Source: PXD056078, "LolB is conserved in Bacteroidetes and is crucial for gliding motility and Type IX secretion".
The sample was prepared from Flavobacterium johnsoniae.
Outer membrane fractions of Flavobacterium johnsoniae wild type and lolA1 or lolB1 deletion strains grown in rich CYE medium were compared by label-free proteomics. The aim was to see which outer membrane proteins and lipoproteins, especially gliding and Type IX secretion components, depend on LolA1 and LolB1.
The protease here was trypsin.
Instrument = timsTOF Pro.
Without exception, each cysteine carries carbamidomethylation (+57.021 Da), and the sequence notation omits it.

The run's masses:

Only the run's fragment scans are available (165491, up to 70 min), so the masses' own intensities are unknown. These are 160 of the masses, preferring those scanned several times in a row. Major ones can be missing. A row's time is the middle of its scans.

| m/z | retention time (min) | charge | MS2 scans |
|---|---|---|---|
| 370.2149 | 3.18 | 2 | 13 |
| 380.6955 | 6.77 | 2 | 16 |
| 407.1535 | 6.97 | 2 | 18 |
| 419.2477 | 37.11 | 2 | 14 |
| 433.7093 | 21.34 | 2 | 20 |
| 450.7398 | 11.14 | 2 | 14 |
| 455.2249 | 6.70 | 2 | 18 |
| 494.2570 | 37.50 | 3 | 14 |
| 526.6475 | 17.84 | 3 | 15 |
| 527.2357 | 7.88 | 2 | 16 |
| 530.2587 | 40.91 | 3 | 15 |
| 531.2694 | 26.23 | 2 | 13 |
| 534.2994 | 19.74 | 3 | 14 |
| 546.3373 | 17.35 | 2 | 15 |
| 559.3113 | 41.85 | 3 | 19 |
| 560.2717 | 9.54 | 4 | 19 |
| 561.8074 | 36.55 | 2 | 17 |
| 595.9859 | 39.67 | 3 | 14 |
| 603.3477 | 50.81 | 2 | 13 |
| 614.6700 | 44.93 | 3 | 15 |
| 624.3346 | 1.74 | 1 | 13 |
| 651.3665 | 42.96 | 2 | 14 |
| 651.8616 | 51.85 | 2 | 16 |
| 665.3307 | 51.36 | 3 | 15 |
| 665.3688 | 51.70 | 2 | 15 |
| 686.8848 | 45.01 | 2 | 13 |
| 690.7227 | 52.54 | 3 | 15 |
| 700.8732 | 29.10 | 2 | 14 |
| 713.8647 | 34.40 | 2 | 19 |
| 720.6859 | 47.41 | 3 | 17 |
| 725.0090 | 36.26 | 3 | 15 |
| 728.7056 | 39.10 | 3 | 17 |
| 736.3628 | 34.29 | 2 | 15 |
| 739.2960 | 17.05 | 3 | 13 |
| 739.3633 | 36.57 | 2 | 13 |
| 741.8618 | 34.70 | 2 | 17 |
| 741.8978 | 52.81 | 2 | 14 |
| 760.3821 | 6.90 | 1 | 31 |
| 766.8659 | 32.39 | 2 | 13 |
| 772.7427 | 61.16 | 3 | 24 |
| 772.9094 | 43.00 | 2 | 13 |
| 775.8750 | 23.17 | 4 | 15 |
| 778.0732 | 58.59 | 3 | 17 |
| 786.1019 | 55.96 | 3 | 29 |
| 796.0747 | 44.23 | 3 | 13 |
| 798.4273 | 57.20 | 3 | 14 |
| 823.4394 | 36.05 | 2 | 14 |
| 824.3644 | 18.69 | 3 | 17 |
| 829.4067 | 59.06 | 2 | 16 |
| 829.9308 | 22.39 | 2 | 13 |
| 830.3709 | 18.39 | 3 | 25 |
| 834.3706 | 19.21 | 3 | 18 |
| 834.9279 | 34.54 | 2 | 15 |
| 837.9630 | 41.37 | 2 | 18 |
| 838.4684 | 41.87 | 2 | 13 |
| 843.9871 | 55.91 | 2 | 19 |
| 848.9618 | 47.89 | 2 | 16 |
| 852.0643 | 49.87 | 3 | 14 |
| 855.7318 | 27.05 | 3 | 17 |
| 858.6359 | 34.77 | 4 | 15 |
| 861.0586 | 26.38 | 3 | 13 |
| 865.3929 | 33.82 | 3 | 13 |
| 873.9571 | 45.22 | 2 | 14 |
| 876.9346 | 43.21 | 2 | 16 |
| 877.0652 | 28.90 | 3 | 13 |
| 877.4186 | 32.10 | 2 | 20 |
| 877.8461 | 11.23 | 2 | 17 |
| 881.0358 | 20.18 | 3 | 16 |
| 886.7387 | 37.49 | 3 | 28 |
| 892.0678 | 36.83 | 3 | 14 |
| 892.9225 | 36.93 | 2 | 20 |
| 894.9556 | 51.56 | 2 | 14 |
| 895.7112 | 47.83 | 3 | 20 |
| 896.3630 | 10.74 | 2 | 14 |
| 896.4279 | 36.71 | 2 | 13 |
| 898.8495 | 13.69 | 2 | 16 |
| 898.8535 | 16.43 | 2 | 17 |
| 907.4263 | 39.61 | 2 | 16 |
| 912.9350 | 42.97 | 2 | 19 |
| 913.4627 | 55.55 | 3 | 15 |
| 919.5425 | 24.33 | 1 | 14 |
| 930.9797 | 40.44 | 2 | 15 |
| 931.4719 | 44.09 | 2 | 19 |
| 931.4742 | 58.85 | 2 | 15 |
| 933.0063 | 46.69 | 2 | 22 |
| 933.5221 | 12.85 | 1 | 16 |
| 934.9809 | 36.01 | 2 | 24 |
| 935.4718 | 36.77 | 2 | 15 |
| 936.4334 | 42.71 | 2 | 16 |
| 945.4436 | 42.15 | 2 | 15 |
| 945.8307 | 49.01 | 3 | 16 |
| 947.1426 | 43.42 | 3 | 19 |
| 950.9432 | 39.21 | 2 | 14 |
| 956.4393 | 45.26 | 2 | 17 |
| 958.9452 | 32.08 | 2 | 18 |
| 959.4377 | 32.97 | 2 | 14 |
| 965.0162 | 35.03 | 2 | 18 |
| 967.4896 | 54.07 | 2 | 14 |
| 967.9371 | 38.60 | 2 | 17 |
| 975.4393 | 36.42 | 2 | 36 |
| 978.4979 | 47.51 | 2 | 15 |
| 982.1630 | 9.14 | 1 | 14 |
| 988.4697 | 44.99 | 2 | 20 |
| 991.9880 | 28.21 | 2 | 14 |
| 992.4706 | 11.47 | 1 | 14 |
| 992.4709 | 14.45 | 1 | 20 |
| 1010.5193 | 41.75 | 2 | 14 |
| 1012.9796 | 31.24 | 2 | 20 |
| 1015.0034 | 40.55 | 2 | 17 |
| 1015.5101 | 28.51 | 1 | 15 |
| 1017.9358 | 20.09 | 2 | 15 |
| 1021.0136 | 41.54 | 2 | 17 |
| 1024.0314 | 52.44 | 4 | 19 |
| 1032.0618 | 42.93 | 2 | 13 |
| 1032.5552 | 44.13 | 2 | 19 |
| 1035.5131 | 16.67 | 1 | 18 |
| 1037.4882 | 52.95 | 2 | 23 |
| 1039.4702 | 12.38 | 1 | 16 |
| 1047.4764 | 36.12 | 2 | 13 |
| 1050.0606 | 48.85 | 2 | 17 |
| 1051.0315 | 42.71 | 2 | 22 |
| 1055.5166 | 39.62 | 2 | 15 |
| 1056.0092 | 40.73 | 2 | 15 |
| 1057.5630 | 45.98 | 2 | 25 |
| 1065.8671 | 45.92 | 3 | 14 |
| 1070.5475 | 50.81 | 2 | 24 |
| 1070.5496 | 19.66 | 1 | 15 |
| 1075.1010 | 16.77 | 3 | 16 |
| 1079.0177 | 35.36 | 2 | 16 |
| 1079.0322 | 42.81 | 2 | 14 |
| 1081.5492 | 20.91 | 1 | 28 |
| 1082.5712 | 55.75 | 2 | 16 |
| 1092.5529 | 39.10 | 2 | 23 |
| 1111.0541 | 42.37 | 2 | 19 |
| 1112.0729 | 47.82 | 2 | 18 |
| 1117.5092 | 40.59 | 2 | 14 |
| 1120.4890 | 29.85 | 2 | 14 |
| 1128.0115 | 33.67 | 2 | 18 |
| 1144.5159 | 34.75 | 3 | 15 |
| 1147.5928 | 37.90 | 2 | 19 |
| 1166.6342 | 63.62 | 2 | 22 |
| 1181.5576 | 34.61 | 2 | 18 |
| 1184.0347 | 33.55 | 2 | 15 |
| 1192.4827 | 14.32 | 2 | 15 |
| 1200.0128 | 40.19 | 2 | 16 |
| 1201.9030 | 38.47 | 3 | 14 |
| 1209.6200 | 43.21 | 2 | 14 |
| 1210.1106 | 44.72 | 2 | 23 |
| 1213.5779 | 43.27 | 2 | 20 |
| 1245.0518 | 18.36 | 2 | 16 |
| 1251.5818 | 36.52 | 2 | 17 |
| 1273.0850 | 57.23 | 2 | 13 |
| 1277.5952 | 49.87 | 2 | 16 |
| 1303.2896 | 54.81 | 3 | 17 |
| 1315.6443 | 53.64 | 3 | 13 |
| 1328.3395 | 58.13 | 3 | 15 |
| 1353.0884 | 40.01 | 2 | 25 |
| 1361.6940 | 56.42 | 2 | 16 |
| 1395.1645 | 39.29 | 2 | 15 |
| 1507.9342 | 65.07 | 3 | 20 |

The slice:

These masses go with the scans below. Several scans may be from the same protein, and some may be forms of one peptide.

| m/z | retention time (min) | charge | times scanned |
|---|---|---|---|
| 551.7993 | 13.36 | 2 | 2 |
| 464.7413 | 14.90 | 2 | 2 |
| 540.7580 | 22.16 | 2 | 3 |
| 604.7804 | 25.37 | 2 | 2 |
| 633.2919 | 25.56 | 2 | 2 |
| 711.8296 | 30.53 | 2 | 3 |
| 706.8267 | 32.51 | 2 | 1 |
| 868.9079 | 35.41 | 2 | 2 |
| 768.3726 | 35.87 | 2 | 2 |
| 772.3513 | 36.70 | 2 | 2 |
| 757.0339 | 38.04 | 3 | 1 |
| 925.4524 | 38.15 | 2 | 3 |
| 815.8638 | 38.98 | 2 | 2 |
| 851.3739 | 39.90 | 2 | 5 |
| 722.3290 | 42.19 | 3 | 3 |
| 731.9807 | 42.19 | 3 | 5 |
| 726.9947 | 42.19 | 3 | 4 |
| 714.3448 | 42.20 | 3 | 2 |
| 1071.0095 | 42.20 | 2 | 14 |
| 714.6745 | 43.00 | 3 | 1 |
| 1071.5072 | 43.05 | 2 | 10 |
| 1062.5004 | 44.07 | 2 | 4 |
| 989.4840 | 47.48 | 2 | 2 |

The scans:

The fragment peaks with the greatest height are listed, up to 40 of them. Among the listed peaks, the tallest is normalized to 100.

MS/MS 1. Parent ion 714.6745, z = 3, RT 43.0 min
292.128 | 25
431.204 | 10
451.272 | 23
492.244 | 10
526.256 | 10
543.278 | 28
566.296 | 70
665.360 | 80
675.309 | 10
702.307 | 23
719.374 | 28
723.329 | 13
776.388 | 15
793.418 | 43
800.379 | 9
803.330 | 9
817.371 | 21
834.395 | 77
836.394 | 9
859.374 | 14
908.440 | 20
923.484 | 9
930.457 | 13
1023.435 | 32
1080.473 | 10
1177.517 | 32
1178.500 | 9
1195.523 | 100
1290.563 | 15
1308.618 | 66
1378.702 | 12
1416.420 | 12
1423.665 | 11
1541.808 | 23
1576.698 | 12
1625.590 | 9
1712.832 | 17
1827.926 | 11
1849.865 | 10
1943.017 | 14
Peptide matches:
* YQISNLDLN[+0.9840]GDDQVDYLR (highly likely, 95%)
Protein: Hypothetical lipoprotein (Fjoh_4779, A5FAI4)
Peak assignments: b2 = 292.128, y3 = 451.272, b4 = 492.244, y4 = 566.296, y5 = 665.360, b6 = 719.374, y6-NH3 = 776.388, y6 = 793.418, b7-NH3 = 817.371, b7 = 834.395, y7 = 908.440, b8-NH3 = 930.457, y10-H2O = 1177.517, y10-NH3 = 1178.500, y10 = 1195.523, y11 = 1308.618, b14 = 1576.698

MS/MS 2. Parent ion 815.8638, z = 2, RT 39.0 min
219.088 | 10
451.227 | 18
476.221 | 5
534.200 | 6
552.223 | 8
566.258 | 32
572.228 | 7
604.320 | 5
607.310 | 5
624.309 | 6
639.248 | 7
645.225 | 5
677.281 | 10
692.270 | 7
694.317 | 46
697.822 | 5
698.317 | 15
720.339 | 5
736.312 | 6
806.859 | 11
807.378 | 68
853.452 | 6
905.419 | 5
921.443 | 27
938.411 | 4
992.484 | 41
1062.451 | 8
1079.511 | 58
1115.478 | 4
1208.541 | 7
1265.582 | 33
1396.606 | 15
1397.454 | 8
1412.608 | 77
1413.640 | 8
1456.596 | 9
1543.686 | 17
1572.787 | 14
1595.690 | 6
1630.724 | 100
Peptide matches:
* SMFGESANLQDFER (almost certain, 99%)
Protein: Hypothetical lipoprotein (Fjoh_4779, A5FAI4)
Peak assignments: y3 = 451.227, b5-H2O = 534.200, b5 = 552.223, y4 = 566.258, b6 = 639.248, y5-NH3 = 677.281, b7-H2O = 692.270, y5 = 694.317, y12-H2O 2+ = 697.822, y12-NH3 2+ = 698.317, precursor-H2O 2+ = 806.859, y7 = 921.443, y8 = 992.484, y9 = 1079.511, y10 = 1208.541, y11 = 1265.582, b13 = 1456.596, y13 = 1543.686, precursor = 1630.724

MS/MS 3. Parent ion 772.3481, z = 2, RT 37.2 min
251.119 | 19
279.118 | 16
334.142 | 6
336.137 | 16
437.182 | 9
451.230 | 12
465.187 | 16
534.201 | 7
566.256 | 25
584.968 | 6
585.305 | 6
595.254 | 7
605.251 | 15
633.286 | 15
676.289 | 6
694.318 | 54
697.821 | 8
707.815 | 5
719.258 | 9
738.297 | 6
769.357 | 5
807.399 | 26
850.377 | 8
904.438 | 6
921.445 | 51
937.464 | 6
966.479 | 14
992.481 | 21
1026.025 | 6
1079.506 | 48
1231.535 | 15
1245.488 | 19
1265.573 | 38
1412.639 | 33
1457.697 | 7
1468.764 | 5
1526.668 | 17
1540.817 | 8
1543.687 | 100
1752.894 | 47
Against scan 2, the neutral mass is about 87.03 Da lighter. Shared peaks include scan 2's y3, y4, y5, y7, y8, y9 and y11. Shifted by that mass: scan 2's b5 to 465.187 (b4 here).
Peptide matches:
* MFGESANLQDFER (almost certain, 99%)
Protein: Hypothetical lipoprotein (Fjoh_4779, A5FAI4)
Peak assignments: a2 = 251.119, b2 = 279.118, FGE internal = 334.142, b3 = 336.137, a4 = 437.182, y3 = 451.230, b4 = 465.187, b5-H2O = 534.201, y4 = 566.256, y11 2+ = 633.286, y5 = 694.318, y12-H2O 2+ = 697.821, y6 = 807.399, b8 = 850.377, y7 = 921.445, y8 = 992.481, y9 = 1079.506, y11 = 1265.573, y12 = 1412.639, precursor = 1543.687

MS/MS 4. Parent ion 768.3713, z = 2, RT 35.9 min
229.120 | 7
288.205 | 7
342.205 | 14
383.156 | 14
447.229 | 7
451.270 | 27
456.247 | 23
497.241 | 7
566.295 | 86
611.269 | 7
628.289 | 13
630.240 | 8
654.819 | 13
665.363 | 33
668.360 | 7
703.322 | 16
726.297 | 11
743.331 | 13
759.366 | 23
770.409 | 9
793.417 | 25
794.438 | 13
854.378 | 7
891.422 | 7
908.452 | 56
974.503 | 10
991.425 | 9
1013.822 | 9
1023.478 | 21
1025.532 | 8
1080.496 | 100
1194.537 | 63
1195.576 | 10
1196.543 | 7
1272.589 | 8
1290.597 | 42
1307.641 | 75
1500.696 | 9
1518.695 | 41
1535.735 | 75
Relative to scan 1, this peptide measures about 606.27 Da lighter. Recurring here: scan 1's y3, y4, y5, y6 and y7.
Peptide matches:
* LDLNGDDQVDYLR (almost certain, 99%)
Protein: Hypothetical lipoprotein (Fjoh_4779, A5FAI4)
Peak assignments: b2 = 229.120, y2 = 288.205, b3 = 342.205, y3 = 451.270, b4 = 456.247, y4 = 566.295, b6-NH3 = 611.269, b6 = 628.289, y5 = 665.363, y12-NH3 2+ = 703.322, b7-NH3 = 726.297, b7 = 743.331, precursor-H2O 2+ = 759.366, y6 = 793.417, y7-NH3 = 891.422, y7 = 908.452, y8 = 1023.478, y9 = 1080.496, y10 = 1194.537, y11-NH3 = 1290.597, y11 = 1307.641, precursor = 1535.735

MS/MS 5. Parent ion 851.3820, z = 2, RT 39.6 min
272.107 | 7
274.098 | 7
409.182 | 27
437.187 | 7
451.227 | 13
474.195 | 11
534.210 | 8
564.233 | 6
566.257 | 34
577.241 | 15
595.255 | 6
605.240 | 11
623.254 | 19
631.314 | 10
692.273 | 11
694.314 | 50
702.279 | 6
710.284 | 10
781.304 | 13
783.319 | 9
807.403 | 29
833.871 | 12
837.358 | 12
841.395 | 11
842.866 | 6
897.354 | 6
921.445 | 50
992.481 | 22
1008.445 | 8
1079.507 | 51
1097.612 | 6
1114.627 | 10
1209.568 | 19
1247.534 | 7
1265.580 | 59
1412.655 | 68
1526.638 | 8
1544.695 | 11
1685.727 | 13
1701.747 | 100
Compared with scan 2, this peptide measures about 71.04 Da heavier. The peaks in common include scan 2's y3, y4, y5, y7, y8, y9 and y11. Shifted by that mass: scan 2's b5 to 623.254 (b6 here), b6 to 710.284 (b7 here).
Peptide matches:
* ASMFGESANLQDFER (almost certain, 99%)
Protein: Hypothetical lipoprotein (Fjoh_4779, A5FAI4)
Peak assignments: b3-H2O = 272.107, b4 = 437.187, y3 = 451.227, y4 = 566.257, a6 = 595.255, b6-H2O = 605.240, b6 = 623.254, b7-H2O = 692.273, y5 = 694.314, b7 = 710.284, y6 = 807.403, precursor-NH3 2+ = 842.866, y7 = 921.445, y8 = 992.481, b10 = 1008.445, y9 = 1079.507, y11 = 1265.580, y12 = 1412.655, y13-NH3 = 1526.638, precursor = 1701.747

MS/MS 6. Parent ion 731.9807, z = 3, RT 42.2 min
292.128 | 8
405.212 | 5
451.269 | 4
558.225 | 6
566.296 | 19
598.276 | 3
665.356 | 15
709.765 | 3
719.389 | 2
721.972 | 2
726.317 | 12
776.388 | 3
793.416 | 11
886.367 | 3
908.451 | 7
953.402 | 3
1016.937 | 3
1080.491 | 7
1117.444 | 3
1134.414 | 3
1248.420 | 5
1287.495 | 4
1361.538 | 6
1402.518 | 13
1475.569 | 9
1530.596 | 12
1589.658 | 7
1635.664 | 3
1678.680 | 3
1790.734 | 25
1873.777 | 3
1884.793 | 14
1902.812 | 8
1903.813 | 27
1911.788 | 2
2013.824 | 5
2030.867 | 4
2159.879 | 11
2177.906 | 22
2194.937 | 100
Against scan 1, the neutral mass is about 51.92 Da heavier. The peaks in common include scan 1's b2, y3, y4, y5, y6 and y7.
Peptide matches:
* YQISNLDLNGDDQVDYLR and an iron(III) ion in place of three protons (+52.911 Da), position not fixed by the fragments (highly likely, 90%)
Protein: Hypothetical lipoprotein (Fjoh_4779, A5FAI4)
Peak assignments: b2 = 292.128, b3 = 405.212, y3 = 451.269, y4 = 566.296, y5 = 665.356, precursor-NH3 3+ = 726.317, y6-NH3 = 776.388, y6 = 793.416, y15-H2O 2+ = 886.367, y7 = 908.451, y9 = 1080.491, y12 = 1475.569, y16-H2O = 1884.793, y16 = 1902.812, y17-NH3 = 2013.824, y17 = 2030.867

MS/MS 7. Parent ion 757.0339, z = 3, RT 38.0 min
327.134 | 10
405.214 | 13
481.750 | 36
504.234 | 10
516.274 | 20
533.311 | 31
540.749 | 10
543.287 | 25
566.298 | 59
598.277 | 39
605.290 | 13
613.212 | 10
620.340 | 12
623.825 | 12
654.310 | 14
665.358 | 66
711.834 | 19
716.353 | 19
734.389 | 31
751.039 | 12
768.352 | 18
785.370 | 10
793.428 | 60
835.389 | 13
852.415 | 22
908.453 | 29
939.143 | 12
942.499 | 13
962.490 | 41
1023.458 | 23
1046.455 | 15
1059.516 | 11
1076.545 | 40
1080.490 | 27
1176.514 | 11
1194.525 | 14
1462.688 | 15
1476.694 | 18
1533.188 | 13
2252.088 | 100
Compared with scan 4, this peptide measures about 733.35 Da heavier. The peaks in common include that scan's y4, y5, y6, y7, y8, y9 and y10. Moved by the same mass: scan 4's b2 to 962.490 (b8 here), b7 to 1476.694 (b13 here).
Peptide matches:
* KYQISNLDLNGDDQVDYLR (highly likely, 90%)
Protein: Hypothetical lipoprotein (Fjoh_4779, A5FAI4)
Peak assignments: YQI internal = 405.214, b8 2+ = 481.750, b4-NH3 = 516.274, b4 = 533.311, y9 2+ = 540.749, y4 = 566.298, b5 = 620.340, b11 2+ = 623.825, y11 2+ = 654.310, y5 = 665.358, y12 2+ = 711.834, b6 = 734.389, precursor-H2O 3+ = 751.039, y6 = 793.428, b15 2+ = 852.415, y7 = 908.453, b8 = 962.490, y8 = 1023.458, y9 = 1080.490, y10-H2O = 1176.514, y10 = 1194.525, b13 = 1476.694

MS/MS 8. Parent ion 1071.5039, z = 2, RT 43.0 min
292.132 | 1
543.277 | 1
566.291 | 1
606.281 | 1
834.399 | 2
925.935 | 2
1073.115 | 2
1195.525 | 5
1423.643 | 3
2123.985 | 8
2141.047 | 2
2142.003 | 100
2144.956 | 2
Same neutral mass as scan 1, at another charge and at about the same time. Recurring here: that scan's b2, b7, y4 and y10.
Peptide matches:
* YQISNLDLN[+0.9840]GDDQVDYLR (more likely than not, 80%)
* YQISNLDLNGDDQ[+0.9840]VDYLR (less likely, 10%)
Protein: Hypothetical lipoprotein (Fjoh_4779, A5FAI4)
Peak assignments for the first candidate: b2 = 292.132, y4 = 566.291, b5 = 606.281, b7 = 834.399, y16 2+ = 925.935, y10 = 1195.525, y12 = 1423.643, precursor = 2142.003

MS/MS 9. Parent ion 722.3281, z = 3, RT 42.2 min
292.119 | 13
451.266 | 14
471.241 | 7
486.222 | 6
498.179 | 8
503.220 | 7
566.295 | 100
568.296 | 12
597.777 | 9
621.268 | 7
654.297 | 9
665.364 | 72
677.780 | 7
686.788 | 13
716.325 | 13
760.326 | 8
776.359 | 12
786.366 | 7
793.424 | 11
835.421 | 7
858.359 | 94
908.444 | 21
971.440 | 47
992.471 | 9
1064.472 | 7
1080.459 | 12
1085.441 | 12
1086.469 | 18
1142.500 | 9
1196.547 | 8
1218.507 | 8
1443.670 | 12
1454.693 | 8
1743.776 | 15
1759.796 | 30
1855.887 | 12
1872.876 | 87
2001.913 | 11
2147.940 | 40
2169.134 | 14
Against scan 1, the neutral mass is about 22.96 Da heavier. Shared peaks include that scan's y3, y4, y5, y6 and y7.
Peptide matches:
* YQISNLDLNGDDQVDYLR with an aluminium ion in place of three protons (+23.958 Da); the site is not settled (highly likely, 90%)
Protein: Hypothetical lipoprotein (Fjoh_4779, A5FAI4)
Peak assignments: y3 = 451.266, y4 = 566.295, y10 2+ = 597.777, y5 = 665.364, precursor-H2O 3+ = 716.325, y6 = 793.424, b7 = 858.359, y7 = 908.444, b8 = 971.440, y17-H2O 2+ = 992.471, b10 = 1142.500, y17 = 2001.913

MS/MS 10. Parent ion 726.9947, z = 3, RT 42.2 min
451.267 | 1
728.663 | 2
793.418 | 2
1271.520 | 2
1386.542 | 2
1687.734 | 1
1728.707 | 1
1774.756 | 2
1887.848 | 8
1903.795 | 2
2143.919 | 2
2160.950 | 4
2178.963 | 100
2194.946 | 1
Peptide matches:
* YQISNLDLNGDDQVDYLR and a potassium ion in place of a proton (+37.956 Da), position not fixed by the fragments (about even, 40%)
Protein: Hypothetical lipoprotein (Fjoh_4779, A5FAI4), if the peptide is right
Peak assignments: y3 = 451.267, y6 = 793.418, b11 = 1271.520, b12 = 1386.542, y14 = 1687.734, b15 = 1728.707, y15 = 1774.756, y16 = 1887.848, precursor = 2178.963

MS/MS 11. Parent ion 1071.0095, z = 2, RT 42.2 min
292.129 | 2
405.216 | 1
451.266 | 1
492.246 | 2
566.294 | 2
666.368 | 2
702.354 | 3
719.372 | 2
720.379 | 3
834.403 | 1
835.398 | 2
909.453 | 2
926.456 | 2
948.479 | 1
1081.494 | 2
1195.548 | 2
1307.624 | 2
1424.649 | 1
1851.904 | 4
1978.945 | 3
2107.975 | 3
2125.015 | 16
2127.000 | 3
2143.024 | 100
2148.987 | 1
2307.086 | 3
Against scan 1, the neutral mass is about 1.00 Da lighter. Recurring here: scan 1's b2, b4, b6, b7, y3 and y4. Shifted by that mass: scan 1's y11 to 1307.624.
Peptide matches:
* YQISNLDLNGDDQVDYLR (highly likely, 90%)
Protein: Hypothetical lipoprotein (Fjoh_4779, A5FAI4)
Peak assignments: b2 = 292.129, b3 = 405.216, y3 = 451.266, b4 = 492.246, y4 = 566.294, b6-NH3 = 702.354, b6 = 719.372, b7 = 834.403, y11 = 1307.624

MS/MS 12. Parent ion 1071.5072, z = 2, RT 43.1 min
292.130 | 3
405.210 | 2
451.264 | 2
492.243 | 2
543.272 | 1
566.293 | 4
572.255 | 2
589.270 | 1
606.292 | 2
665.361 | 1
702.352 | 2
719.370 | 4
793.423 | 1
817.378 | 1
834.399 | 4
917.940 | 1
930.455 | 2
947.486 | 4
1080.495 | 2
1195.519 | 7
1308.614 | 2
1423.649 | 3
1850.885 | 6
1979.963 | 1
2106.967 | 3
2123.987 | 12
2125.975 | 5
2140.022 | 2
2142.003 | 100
Same neutral mass as scan 1, at another charge and at about the same time. Recurring here: scan 1's b6, b7, y3, y4, y5, y6, y10 and y11.
Peptide matches:
* YQISNLDLN[+0.9840]GDDQVDYLR (almost certain, 99%)
Protein: Hypothetical lipoprotein (Fjoh_4779, A5FAI4)
Peak assignments: b2 = 292.130, b3 = 405.210, y3 = 451.264, b4 = 492.243, y4 = 566.293, b5-NH3 = 589.270, b5 = 606.292, y5 = 665.361, b6-NH3 = 702.352, b6 = 719.370, y6 = 793.423, b7-NH3 = 817.378, b7 = 834.399, b8-NH3 = 930.455, b8 = 947.486, y9 = 1080.495, y10 = 1195.519, y11 = 1308.614, y12 = 1423.649, y16 = 1850.885, precursor = 2142.003

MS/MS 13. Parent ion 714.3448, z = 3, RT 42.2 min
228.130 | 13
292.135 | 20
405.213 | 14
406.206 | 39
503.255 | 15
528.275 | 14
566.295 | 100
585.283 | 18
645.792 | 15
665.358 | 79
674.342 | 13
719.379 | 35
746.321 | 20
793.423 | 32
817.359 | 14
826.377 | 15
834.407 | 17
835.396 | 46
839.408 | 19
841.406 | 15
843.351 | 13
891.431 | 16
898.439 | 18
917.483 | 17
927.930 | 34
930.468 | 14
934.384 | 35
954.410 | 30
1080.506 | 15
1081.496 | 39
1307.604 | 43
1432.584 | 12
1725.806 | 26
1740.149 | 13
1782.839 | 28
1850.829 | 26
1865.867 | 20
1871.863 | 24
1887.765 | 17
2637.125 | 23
The same neutral mass as scan 11, in a different charge state and at about the same time. Recurring here: that scan's b2, b3, b6, b7, y4 and y11.
Peptide matches:
* YQISNLDLNGDDQVDYLR (highly likely, 90%)
Protein: Hypothetical lipoprotein (Fjoh_4779, A5FAI4)
Peak assignments: b2 = 292.135, b3 = 405.213, y4 = 566.295, y11-NH3 2+ = 645.792, y5 = 665.358, b6 = 719.379, y6 = 793.423, b7-NH3 = 817.359, b7 = 834.407, y7-NH3 = 891.431, b8-NH3 = 930.468, y9 = 1080.506, y11 = 1307.604

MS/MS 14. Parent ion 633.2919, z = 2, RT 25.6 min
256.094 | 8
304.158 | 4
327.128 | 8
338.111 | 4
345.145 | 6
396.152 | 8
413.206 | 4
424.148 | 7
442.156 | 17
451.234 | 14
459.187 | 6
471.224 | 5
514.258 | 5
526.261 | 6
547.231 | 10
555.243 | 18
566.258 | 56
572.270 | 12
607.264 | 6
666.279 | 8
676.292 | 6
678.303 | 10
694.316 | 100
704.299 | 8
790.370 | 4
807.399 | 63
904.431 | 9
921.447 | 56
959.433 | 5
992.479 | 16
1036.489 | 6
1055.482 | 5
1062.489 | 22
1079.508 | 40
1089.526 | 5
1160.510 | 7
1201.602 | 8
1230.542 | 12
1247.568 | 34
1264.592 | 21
Relative to scan 3, this peptide measures about 278.11 Da lighter. Shared peaks include that scan's y3, y4, y5, y6, y7, y8 and y9. Shifted by that mass: that scan's b8 to 572.270 (b6 here).
Peptide matches:
* GESANLQDFER (almost certain, 99%)
Protein: Hypothetical lipoprotein (Fjoh_4779, A5FAI4)
Peak assignments: b3-H2O = 256.094, y2 = 304.158, b4-H2O = 327.128, b4 = 345.145, b5-NH3 = 442.156, y3 = 451.234, b5 = 459.187, NLQD internal = 471.224, b6-NH3 = 555.243, y4 = 566.258, b6 = 572.270, y5 = 694.316, y6-NH3 = 790.370, y6 = 807.399, y7-NH3 = 904.431, y7 = 921.447, y8 = 992.479, y9-NH3 = 1062.489, y9 = 1079.508

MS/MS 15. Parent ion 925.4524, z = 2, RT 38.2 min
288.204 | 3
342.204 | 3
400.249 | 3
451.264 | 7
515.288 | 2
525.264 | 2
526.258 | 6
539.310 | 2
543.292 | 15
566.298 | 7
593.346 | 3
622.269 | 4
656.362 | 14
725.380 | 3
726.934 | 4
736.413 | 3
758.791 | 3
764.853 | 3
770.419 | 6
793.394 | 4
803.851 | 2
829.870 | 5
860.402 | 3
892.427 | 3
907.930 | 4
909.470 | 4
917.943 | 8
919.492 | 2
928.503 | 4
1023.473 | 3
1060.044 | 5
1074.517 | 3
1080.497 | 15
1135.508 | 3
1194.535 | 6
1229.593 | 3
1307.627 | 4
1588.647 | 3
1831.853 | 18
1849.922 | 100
Relative to scan 11, this peptide measures about 291.11 Da lighter. The peaks in common include scan 11's y3, y4 and y11.
Peptide matches:
* ISNLDLNGDDQVDYLR (highly likely, 90%)
Protein: Hypothetical lipoprotein (Fjoh_4779, A5FAI4)
Peak assignments: y2 = 288.204, LDL internal = 342.204, y3 = 451.264, b5-H2O = 525.264, b5-NH3 = 526.258, y4 = 566.298, b6 = 656.362, y15-NH3 2+ = 860.402, y8 = 1023.473, y9 = 1080.497, y10 = 1194.535, y11 = 1307.627

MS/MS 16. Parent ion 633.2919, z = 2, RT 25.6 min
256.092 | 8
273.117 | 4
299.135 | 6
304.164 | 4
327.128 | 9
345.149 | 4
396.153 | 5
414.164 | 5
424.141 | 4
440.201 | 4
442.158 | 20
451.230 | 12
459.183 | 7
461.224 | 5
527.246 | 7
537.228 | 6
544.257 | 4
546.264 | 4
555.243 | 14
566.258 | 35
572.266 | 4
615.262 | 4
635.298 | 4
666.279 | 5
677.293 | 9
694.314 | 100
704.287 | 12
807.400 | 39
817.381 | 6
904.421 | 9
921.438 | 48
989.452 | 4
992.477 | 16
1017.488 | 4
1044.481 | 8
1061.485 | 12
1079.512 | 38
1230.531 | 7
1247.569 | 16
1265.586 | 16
The same precursor as scan 14 and at about the same time. Shared peaks include scan 14's y2, y3, y4, y5, y6, y7, y8 and y9.
Peptide matches:
* GESANLQDFER (almost certain, 99%)
Protein: Hypothetical lipoprotein (Fjoh_4779, A5FAI4)
Peak assignments: b3-H2O = 256.092, SAN internal = 273.117, y2 = 304.164, b4-H2O = 327.128, b5-NH3 = 442.158, y3 = 451.230, b5 = 459.183, y7 2+ = 461.224, b6-NH3 = 555.243, y4 = 566.258, b6 = 572.266, y5-NH3 = 677.293, y5 = 694.314, y6 = 807.400, y7-NH3 = 904.421, y7 = 921.438, y8 = 992.477, y9 = 1079.512

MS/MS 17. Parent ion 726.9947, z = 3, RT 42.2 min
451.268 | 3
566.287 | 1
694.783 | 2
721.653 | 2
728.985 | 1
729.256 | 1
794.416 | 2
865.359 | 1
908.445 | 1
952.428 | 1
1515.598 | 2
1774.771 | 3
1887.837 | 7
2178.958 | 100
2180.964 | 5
Peptide matches:
* YQISNLDLNGDDQVDYLR, carrying a potassium ion in place of a proton (+37.956 Da) at an undetermined site (about even, 40%)
Protein: Hypothetical lipoprotein (Fjoh_4779, A5FAI4), if the peptide is right
Peak assignments: y3 = 451.268, y4 = 566.287, y7 = 908.445, y15 = 1774.771, y16 = 1887.837, precursor = 2178.958

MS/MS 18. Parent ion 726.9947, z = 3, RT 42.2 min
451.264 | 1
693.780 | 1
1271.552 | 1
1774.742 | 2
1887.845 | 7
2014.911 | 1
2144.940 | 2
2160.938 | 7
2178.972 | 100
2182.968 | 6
Peptide matches:
* YQISNLDLNGDDQVDYLR with a potassium ion in place of a proton (+37.956 Da) (unlocalised) (about even, 40%)
Protein: Hypothetical lipoprotein (Fjoh_4779, A5FAI4), if the peptide is right
Peak assignments: y3 = 451.264, b11 = 1271.552, y15 = 1774.742, y16 = 1887.845, precursor = 2178.972

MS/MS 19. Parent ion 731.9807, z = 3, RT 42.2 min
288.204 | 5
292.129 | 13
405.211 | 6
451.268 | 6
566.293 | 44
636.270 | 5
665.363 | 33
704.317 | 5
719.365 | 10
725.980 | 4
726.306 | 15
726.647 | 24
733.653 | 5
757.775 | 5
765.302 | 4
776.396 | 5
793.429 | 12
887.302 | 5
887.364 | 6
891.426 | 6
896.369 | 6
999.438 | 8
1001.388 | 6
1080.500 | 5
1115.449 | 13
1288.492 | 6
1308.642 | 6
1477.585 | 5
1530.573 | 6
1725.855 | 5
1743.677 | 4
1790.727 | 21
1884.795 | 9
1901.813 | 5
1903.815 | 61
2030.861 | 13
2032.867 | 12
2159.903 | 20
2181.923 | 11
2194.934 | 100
The same precursor as scan 6 and at about the same time. Recurring here: scan 6's b2, b3, y3, y4, y5, y6, y9 and y17.
Peptide matches:
* YQISNLDLNGDDQVDYLR, carrying an iron(III) ion in place of three protons (+52.911 Da) at an undetermined site (highly likely, 90%)
Protein: Hypothetical lipoprotein (Fjoh_4779, A5FAI4)
Peak assignments: y2 = 288.204, b2 = 292.129, b3 = 405.211, y3 = 451.268, y4 = 566.293, y5 = 665.363, b6 = 719.365, precursor-H2O 3+ = 725.980, precursor-NH3 3+ = 726.306, precursor-NH3 3+ iso1 = 726.647, y6-NH3 = 776.396, y6 = 793.429, b7 = 887.302, y7-NH3 = 891.426, y9 = 1080.500, b15 = 1743.677, y16-H2O = 1884.795, y17 = 2030.861

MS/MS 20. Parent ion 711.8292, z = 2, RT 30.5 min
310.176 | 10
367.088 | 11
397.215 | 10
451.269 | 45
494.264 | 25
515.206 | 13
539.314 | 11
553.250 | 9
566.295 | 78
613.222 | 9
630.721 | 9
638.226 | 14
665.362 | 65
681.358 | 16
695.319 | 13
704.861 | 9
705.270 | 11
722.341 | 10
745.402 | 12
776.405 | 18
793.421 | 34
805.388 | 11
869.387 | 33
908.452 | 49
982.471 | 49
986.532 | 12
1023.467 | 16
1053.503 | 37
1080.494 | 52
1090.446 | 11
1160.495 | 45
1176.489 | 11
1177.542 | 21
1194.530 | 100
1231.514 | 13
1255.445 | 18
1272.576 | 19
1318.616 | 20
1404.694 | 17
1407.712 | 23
Relative to scan 4, the neutral mass is about 113.08 Da lighter. Recurring here: that scan's y3, y4, y5, y6, y7, y8, y9 and y10. Moved by the same mass: scan 4's b6 to 515.206 (b5 here).
Peptide matches:
* DLNGDDQVDYLR (almost certain, 99%)
Protein: Hypothetical lipoprotein (Fjoh_4779, A5FAI4)
Peak assignments: y6 2+ = 397.215, y3 = 451.269, b5 = 515.206, y4 = 566.295, b6-NH3 = 613.222, y5 = 665.362, y6-NH3 = 776.405, y6 = 793.421, y7 = 908.452, y8 = 1023.467, y9 = 1080.494, y10 = 1194.530, b11-NH3 = 1231.514

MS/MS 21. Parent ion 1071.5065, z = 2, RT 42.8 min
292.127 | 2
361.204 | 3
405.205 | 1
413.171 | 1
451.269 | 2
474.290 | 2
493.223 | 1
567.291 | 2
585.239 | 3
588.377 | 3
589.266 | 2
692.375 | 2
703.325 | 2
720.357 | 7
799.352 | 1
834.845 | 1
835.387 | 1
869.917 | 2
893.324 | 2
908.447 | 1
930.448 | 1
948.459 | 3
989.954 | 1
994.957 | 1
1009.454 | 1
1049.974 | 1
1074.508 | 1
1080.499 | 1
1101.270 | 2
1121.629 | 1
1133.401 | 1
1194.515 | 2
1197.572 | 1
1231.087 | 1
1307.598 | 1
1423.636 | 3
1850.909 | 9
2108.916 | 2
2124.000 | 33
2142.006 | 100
Same precursor as scan 12 and at about the same time. A modification may sit on another residue here, which would move the fragments between the two sites. Recurring here: that scan's b2, y3, y9 and y16.
Peptide matches:
* YQISN[+0.9840]LDLNGDDQVDYLR (about even, 60%)
* YQ[+0.9840]ISNLDLNGDDQVDYLR (less likely, 10%)
Protein: Hypothetical lipoprotein (Fjoh_4779, A5FAI4), if the peptide is right
Peak assignments for the first candidate: b2 = 292.127, y3 = 451.269, b5-H2O = 589.266, b6-NH3 = 703.325, b6 = 720.357, b7 = 835.387, y7 = 908.447, b8-H2O = 930.448, b8 = 948.459, y17 2+ = 989.954, y9 = 1080.499, y10 = 1194.515, y11 = 1307.598, y16 = 1850.909, precursor = 2142.006

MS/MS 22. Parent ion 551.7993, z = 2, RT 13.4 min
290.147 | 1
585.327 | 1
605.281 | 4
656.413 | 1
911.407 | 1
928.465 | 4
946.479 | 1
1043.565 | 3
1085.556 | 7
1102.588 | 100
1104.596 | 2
Peptide matches:
* RVIESVEDR (highly likely, 90%)
Protein: Hypothetical lipoprotein (Fjoh_4779, A5FAI4)
Peak assignments: y2 = 290.147, b5 = 585.327, y5 = 605.281, b8 = 928.465, y8 = 946.479

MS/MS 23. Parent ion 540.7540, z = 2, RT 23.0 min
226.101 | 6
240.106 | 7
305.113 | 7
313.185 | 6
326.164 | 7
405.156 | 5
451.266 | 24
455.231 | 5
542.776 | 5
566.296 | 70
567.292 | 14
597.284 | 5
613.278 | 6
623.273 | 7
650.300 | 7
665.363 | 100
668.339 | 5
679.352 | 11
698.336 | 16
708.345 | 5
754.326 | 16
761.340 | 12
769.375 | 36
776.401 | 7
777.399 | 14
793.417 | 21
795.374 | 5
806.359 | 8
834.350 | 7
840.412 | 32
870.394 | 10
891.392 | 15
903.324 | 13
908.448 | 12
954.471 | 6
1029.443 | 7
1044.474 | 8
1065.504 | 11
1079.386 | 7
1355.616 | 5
Compared with scan 20, this peptide measures about 342.15 Da lighter. Shared peaks include scan 20's y3, y4, y5, y6 and y7.
Peptide matches:
* GDDQVDYLR (almost certain, 99%)
Protein: Hypothetical lipoprotein (Fjoh_4779, A5FAI4)
Peak assignments: y3 = 451.266, y4 = 566.296, y5 = 665.363, y6-NH3 = 776.401, y6 = 793.417, y7 = 908.448

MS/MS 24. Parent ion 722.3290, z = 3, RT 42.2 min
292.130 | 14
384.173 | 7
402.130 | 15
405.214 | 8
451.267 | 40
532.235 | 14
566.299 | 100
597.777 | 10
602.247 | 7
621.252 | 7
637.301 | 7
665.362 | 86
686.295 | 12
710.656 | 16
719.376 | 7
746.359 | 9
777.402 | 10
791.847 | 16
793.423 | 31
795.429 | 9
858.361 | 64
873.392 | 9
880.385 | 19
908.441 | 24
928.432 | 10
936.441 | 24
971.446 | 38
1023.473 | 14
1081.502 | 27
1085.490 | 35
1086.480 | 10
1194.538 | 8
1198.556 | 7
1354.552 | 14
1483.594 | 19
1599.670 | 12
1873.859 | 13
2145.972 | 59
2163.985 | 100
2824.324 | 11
Same precursor as scan 9 and at about the same time. The peaks in common include scan 9's b7, b8, y3, y4, y5, y6, y7 and y10 2+.
Peptide matches:
* YQISNLDLNGDDQVDYLR and an aluminium ion in place of three protons (+23.958 Da), position not fixed by the fragments (highly likely, 90%)
Protein: Hypothetical lipoprotein (Fjoh_4779, A5FAI4)
Peak assignments: b2 = 292.130, NGDD internal = 402.130, b3 = 405.214, y3 = 451.267, y9-NH3 2+ = 532.235, y4 = 566.299, y10 2+ = 597.777, y5 = 665.362, b6 = 719.376, y6 = 793.423, b7 = 858.361, y7 = 908.441, y16-H2O 2+ = 928.432, b8 = 971.446, y8 = 1023.473, b9 = 1085.490, y10 = 1194.538, b12-H2O = 1354.552, b13-NH3 = 1483.594, b14 = 1599.670, y16 = 1873.859

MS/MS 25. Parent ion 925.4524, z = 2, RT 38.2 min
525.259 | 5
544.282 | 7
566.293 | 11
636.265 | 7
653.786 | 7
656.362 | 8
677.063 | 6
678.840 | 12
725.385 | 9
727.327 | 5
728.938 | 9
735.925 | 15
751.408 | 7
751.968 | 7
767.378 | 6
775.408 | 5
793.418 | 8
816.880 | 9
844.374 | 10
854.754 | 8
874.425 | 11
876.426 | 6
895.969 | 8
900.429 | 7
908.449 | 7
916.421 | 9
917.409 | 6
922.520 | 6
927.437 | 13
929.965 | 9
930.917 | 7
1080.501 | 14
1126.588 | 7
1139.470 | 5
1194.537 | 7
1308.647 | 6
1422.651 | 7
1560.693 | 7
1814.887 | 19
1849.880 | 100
The same precursor as scan 15 and at about the same time. The peaks in common include that scan's b6, y4, y9 and y10.
Peptide matches:
* ISNLDLNGDDQVDYLR (highly likely, 90%)
Protein: Hypothetical lipoprotein (Fjoh_4779, A5FAI4)
Peak assignments: y4 = 566.293, b6 = 656.362, y6-H2O = 775.408, y6 = 793.418, y14-NH3 2+ = 816.880, y7 = 908.449, y9 = 1080.501, y10 = 1194.537, y12 = 1422.651

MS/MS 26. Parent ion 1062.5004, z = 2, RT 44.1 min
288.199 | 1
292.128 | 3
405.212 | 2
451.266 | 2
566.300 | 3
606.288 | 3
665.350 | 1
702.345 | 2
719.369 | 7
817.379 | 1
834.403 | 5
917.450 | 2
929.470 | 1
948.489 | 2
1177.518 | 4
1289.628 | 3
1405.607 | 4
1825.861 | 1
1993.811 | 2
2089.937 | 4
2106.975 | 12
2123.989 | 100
Peptide matches:
* YQISNLDLN[-17.0265]GDDQVDYLR (about even, 50%)
* YQISNLDLNGDDQ[-17.0265]VDYLR (less likely, 20%)
Protein: Hypothetical lipoprotein (Fjoh_4779, A5FAI4), if the peptide is right
Peak assignments for the first candidate: y2 = 288.199, b2 = 292.128, b3 = 405.212, y3 = 451.266, y4 = 566.300, b5 = 606.288, y5 = 665.350, b6-NH3 = 702.345, b6 = 719.369, b7-NH3 = 817.379, b7 = 834.403, b8-H2O = 929.470, y10 = 1177.518, y12 = 1405.607, precursor = 2123.989

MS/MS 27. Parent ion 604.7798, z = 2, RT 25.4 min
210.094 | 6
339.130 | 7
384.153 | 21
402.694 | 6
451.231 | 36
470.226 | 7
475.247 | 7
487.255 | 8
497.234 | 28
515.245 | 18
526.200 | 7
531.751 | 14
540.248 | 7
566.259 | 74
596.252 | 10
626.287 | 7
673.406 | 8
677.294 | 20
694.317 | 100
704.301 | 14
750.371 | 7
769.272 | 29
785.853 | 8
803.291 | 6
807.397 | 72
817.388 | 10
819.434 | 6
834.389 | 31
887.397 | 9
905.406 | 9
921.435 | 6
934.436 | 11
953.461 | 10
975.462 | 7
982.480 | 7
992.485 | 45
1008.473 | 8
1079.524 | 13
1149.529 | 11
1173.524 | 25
Against scan 14, this peptide measures about 57.02 Da lighter. Shared peaks include that scan's y3, y4, y5, y6, y7, y8 and y9. Moved by the same mass: that scan's b6 to 515.245 (b5 here).
Peptide matches:
* ESANLQDFER (almost certain, 99%)
Protein: Hypothetical lipoprotein (Fjoh_4779, A5FAI4)
Peak assignments: b4-H2O = 384.153, y3 = 451.231, a5 = 487.255, b5-H2O = 497.234, b5 = 515.245, y9-NH3 2+ = 531.751, y4 = 566.259, b6-NH3 = 626.287, y5-NH3 = 677.294, y5 = 694.317, y6 = 807.397, b8-H2O = 887.397, b8 = 905.406, y7 = 921.435, y8-NH3 = 975.462, y8 = 992.485, y9 = 1079.524

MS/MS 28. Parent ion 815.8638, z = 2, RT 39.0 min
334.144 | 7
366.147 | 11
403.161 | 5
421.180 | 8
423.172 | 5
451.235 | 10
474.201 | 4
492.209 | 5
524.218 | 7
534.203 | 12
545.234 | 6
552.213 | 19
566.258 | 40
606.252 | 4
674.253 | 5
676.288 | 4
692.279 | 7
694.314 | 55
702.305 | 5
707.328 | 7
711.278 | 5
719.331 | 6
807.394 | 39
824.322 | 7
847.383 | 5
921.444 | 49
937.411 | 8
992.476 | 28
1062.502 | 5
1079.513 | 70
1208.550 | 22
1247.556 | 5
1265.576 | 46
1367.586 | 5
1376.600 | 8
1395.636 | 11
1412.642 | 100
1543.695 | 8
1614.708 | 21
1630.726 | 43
Same precursor as scan 2 and at about the same time. Shared peaks include that scan's y4, y5, y7, y8, y9, y10, y11 and y13.
Peptide matches:
* SMFGESANLQDFER (almost certain, 99%)
Protein: Hypothetical lipoprotein (Fjoh_4779, A5FAI4)
Peak assignments: b3 = 366.147, b4 = 423.172, y3 = 451.235, a5 = 524.218, b5-H2O = 534.203, b5 = 552.213, y4 = 566.258, b7-H2O = 692.279, y5 = 694.314, y6 = 807.394, b8 = 824.322, y7 = 921.444, b9 = 937.411, y8 = 992.476, y9-NH3 = 1062.502, y9 = 1079.513, y10 = 1208.550, y11-H2O = 1247.556, y11 = 1265.576, y12-NH3 = 1395.636, y12 = 1412.642, y13 = 1543.695, precursor = 1630.726

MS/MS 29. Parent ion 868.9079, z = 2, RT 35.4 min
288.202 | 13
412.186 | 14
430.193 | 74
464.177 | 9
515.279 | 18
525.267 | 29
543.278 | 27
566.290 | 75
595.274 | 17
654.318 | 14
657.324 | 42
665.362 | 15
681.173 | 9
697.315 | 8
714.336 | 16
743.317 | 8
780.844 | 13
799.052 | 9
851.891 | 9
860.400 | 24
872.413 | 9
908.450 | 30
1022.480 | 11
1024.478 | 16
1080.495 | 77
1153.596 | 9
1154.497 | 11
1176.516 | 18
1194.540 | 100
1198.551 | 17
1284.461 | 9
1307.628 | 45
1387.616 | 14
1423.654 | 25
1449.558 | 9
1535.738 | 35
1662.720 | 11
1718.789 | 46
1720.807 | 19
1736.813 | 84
Compared with scan 15, this peptide measures about 113.09 Da lighter. Shared peaks include scan 15's y2, y4, y9, y10 and y11. Moved by the same mass: that scan's b6 to 543.278 (b5 here).
Peptide matches:
* SNLDLNGDDQVDYLR (almost certain, 99%)
Protein: Hypothetical lipoprotein (Fjoh_4779, A5FAI4)
Peak assignments: y2 = 288.202, b4-H2O = 412.186, b4 = 430.193, a5 = 515.279, b5-H2O = 525.267, b5 = 543.278, y4 = 566.290, y11 2+ = 654.318, b6 = 657.324, y5 = 665.362, b7-NH3 = 697.315, b7 = 714.336, precursor-NH3 2+ = 860.400, y7 = 908.450, y9 = 1080.495, b11-NH3 = 1154.497, y10-H2O = 1176.516, y10 = 1194.540, y11 = 1307.628, y13 = 1535.738, precursor = 1736.813

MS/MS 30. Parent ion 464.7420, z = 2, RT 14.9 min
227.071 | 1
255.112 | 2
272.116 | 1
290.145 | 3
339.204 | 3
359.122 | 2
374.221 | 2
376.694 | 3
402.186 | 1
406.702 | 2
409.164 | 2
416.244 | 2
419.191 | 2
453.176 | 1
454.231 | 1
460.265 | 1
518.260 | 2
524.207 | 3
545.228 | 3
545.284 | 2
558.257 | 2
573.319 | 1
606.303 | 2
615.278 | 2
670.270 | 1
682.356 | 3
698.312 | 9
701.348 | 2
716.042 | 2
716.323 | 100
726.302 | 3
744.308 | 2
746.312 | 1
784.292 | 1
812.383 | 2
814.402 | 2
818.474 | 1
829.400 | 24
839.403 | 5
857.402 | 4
Peptide matches:
* VIES[-18.0106]VEDR (about even, 55%)
* VIE[-18.0106]SVEDR (less likely, 35%)
Protein: Hypothetical lipoprotein (Fjoh_4779, A5FAI4)
Peak assignments for the first candidate: y2 = 290.145, y3 = 419.191, y4 = 518.260, y6-H2O = 698.312, y6 = 716.323, y7-NH3 = 812.383, y7 = 829.400

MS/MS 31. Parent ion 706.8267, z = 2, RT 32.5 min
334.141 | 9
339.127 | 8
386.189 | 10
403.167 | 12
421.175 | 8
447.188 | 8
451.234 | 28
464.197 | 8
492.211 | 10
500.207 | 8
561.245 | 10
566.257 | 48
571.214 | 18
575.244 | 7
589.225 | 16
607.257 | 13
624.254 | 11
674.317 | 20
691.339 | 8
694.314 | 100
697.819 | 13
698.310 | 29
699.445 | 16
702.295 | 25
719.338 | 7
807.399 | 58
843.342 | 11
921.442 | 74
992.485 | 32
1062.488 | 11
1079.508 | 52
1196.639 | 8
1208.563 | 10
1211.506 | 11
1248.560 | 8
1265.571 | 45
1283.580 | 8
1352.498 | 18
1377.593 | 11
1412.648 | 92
Compared with scan 3, the neutral mass is about 131.04 Da lighter. The peaks in common include scan 3's y3, y4, y5, y6, y7, y8, y9 and y11. Moved by the same mass: that scan's b4 to 334.141 (b3 here), b8 to 719.338 (b7 here).
Peptide matches:
* FGESANLQDFER (almost certain, 99%)
Protein: Hypothetical lipoprotein (Fjoh_4779, A5FAI4)
Peak assignments: b3 = 334.141, b4-H2O = 403.167, b4 = 421.175, y3 = 451.234, b5 = 492.211, y4 = 566.257, b6-NH3 = 589.225, a7 = 691.339, y5 = 694.314, precursor-H2O 2+ = 697.819, precursor-NH3 2+ = 698.310, b7 = 719.338, y6 = 807.399, y7 = 921.442, y8 = 992.485, y9-NH3 = 1062.488, y9 = 1079.508, y10 = 1208.563, y11-NH3 = 1248.560, y11 = 1265.571, precursor = 1412.648

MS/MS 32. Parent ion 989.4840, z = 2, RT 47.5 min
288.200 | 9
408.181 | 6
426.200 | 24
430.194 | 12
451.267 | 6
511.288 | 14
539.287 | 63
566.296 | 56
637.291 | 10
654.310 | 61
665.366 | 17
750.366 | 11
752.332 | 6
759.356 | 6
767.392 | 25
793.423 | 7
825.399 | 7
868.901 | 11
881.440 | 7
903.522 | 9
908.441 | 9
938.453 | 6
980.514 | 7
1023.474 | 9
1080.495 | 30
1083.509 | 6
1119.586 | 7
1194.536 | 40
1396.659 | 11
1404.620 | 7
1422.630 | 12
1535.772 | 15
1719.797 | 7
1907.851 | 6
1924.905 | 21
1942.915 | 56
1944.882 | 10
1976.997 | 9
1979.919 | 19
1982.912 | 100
Against scan 15, the neutral mass is about 128.06 Da heavier. The peaks in common include scan 15's y2, y3, y4, y8, y9 and y10.
Peptide matches:
* QISNLDLNGDDQVDYLR (almost certain, 99%)
Protein: Hypothetical lipoprotein (Fjoh_4779, A5FAI4)
Peak assignments: y2 = 288.200, b4-NH3 = 426.200, SNLD internal = 430.194, y3 = 451.267, b5-NH3 = 539.287, y4 = 566.296, y11 2+ = 654.310, y5 = 665.366, y13-H2O 2+ = 759.356, b7-NH3 = 767.392, y6 = 793.423, y14 2+ = 825.399, y15 2+ = 868.901, b8-NH3 = 881.440, y7 = 908.441, b9-NH3 = 938.453, y8 = 1023.474, y9 = 1080.495, y10 = 1194.536, y12-H2O = 1404.620, y12 = 1422.630, y15-NH3 = 1719.797

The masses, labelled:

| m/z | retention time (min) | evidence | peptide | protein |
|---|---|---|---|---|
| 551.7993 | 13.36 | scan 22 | RVIESVEDR | Hypothetical lipoprotein (A5FAI4) |
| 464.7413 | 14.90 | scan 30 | VIES[-18.0106]VEDR (site uncertain) | Hypothetical lipoprotein (A5FAI4) |
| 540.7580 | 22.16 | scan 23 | GDDQVDYLR | Hypothetical lipoprotein (A5FAI4) |
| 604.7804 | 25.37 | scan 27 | ESANLQDFER | Hypothetical lipoprotein (A5FAI4) |
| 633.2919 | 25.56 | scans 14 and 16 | GESANLQDFER | Hypothetical lipoprotein (A5FAI4) |
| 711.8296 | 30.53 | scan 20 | DLNGDDQVDYLR | Hypothetical lipoprotein (A5FAI4) |
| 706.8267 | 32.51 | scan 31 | FGESANLQDFER | Hypothetical lipoprotein (A5FAI4) |
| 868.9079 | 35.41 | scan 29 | SNLDLNGDDQVDYLR | Hypothetical lipoprotein (A5FAI4) |
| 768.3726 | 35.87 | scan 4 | LDLNGDDQVDYLR | Hypothetical lipoprotein (A5FAI4) |
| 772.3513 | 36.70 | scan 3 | MFGESANLQDFER | Hypothetical lipoprotein (A5FAI4) |
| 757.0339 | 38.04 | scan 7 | KYQISNLDLNGDDQVDYLR | Hypothetical lipoprotein (A5FAI4) |
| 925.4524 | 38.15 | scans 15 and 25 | ISNLDLNGDDQVDYLR | Hypothetical lipoprotein (A5FAI4) |
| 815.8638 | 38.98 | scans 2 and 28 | SMFGESANLQDFER | Hypothetical lipoprotein (A5FAI4) |
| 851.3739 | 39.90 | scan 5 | ASMFGESANLQDFER | Hypothetical lipoprotein (A5FAI4) |
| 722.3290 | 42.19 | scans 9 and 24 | YQISNLDLNGDDQVDYLR with an aluminium ion in place of three protons (+23.958 Da) (unlocalised) | Hypothetical lipoprotein (A5FAI4) |
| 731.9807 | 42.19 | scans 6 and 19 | YQISNLDLNGDDQVDYLR with an iron(III) ion in place of three protons (+52.911 Da) (unlocalised) | Hypothetical lipoprotein (A5FAI4) |
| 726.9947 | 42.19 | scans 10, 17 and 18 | YQISNLDLNGDDQVDYLR with a potassium ion in place of a proton (+37.956 Da) (unlocalised) (only a guess) | Hypothetical lipoprotein (A5FAI4), if the peptide is right |
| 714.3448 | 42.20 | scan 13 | YQISNLDLNGDDQVDYLR | Hypothetical lipoprotein (A5FAI4) |
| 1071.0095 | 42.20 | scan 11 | YQISNLDLNGDDQVDYLR | Hypothetical lipoprotein (A5FAI4) |
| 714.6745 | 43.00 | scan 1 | YQISNLDLN[+0.9840]GDDQVDYLR | Hypothetical lipoprotein (A5FAI4) |
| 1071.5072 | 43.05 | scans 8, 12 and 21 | YQISNLDLN[+0.9840]GDDQVDYLR | Hypothetical lipoprotein (A5FAI4) |
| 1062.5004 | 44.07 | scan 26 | YQISNLDLN[-17.0265]GDDQVDYLR (only a guess) | Hypothetical lipoprotein (A5FAI4), if the peptide is right |
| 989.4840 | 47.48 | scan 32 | QISNLDLNGDDQVDYLR | Hypothetical lipoprotein (A5FAI4) |

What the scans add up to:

- Scans 1, 2, 3, 4, 5, 6, 7, 8, 9, 11, 12, 13, 14, 15, 16, 19, 20, 22, 23, 24, 25, 27, 28, 29, 30, 31 and 32: 16 peptides of Hypothetical lipoprotein (Fjoh_4779, A5FAI4). These scans cover residues 43-57 and 63-89 of its 425 residues. Scans 10, 17, 18, 21 and 26 may belong here too.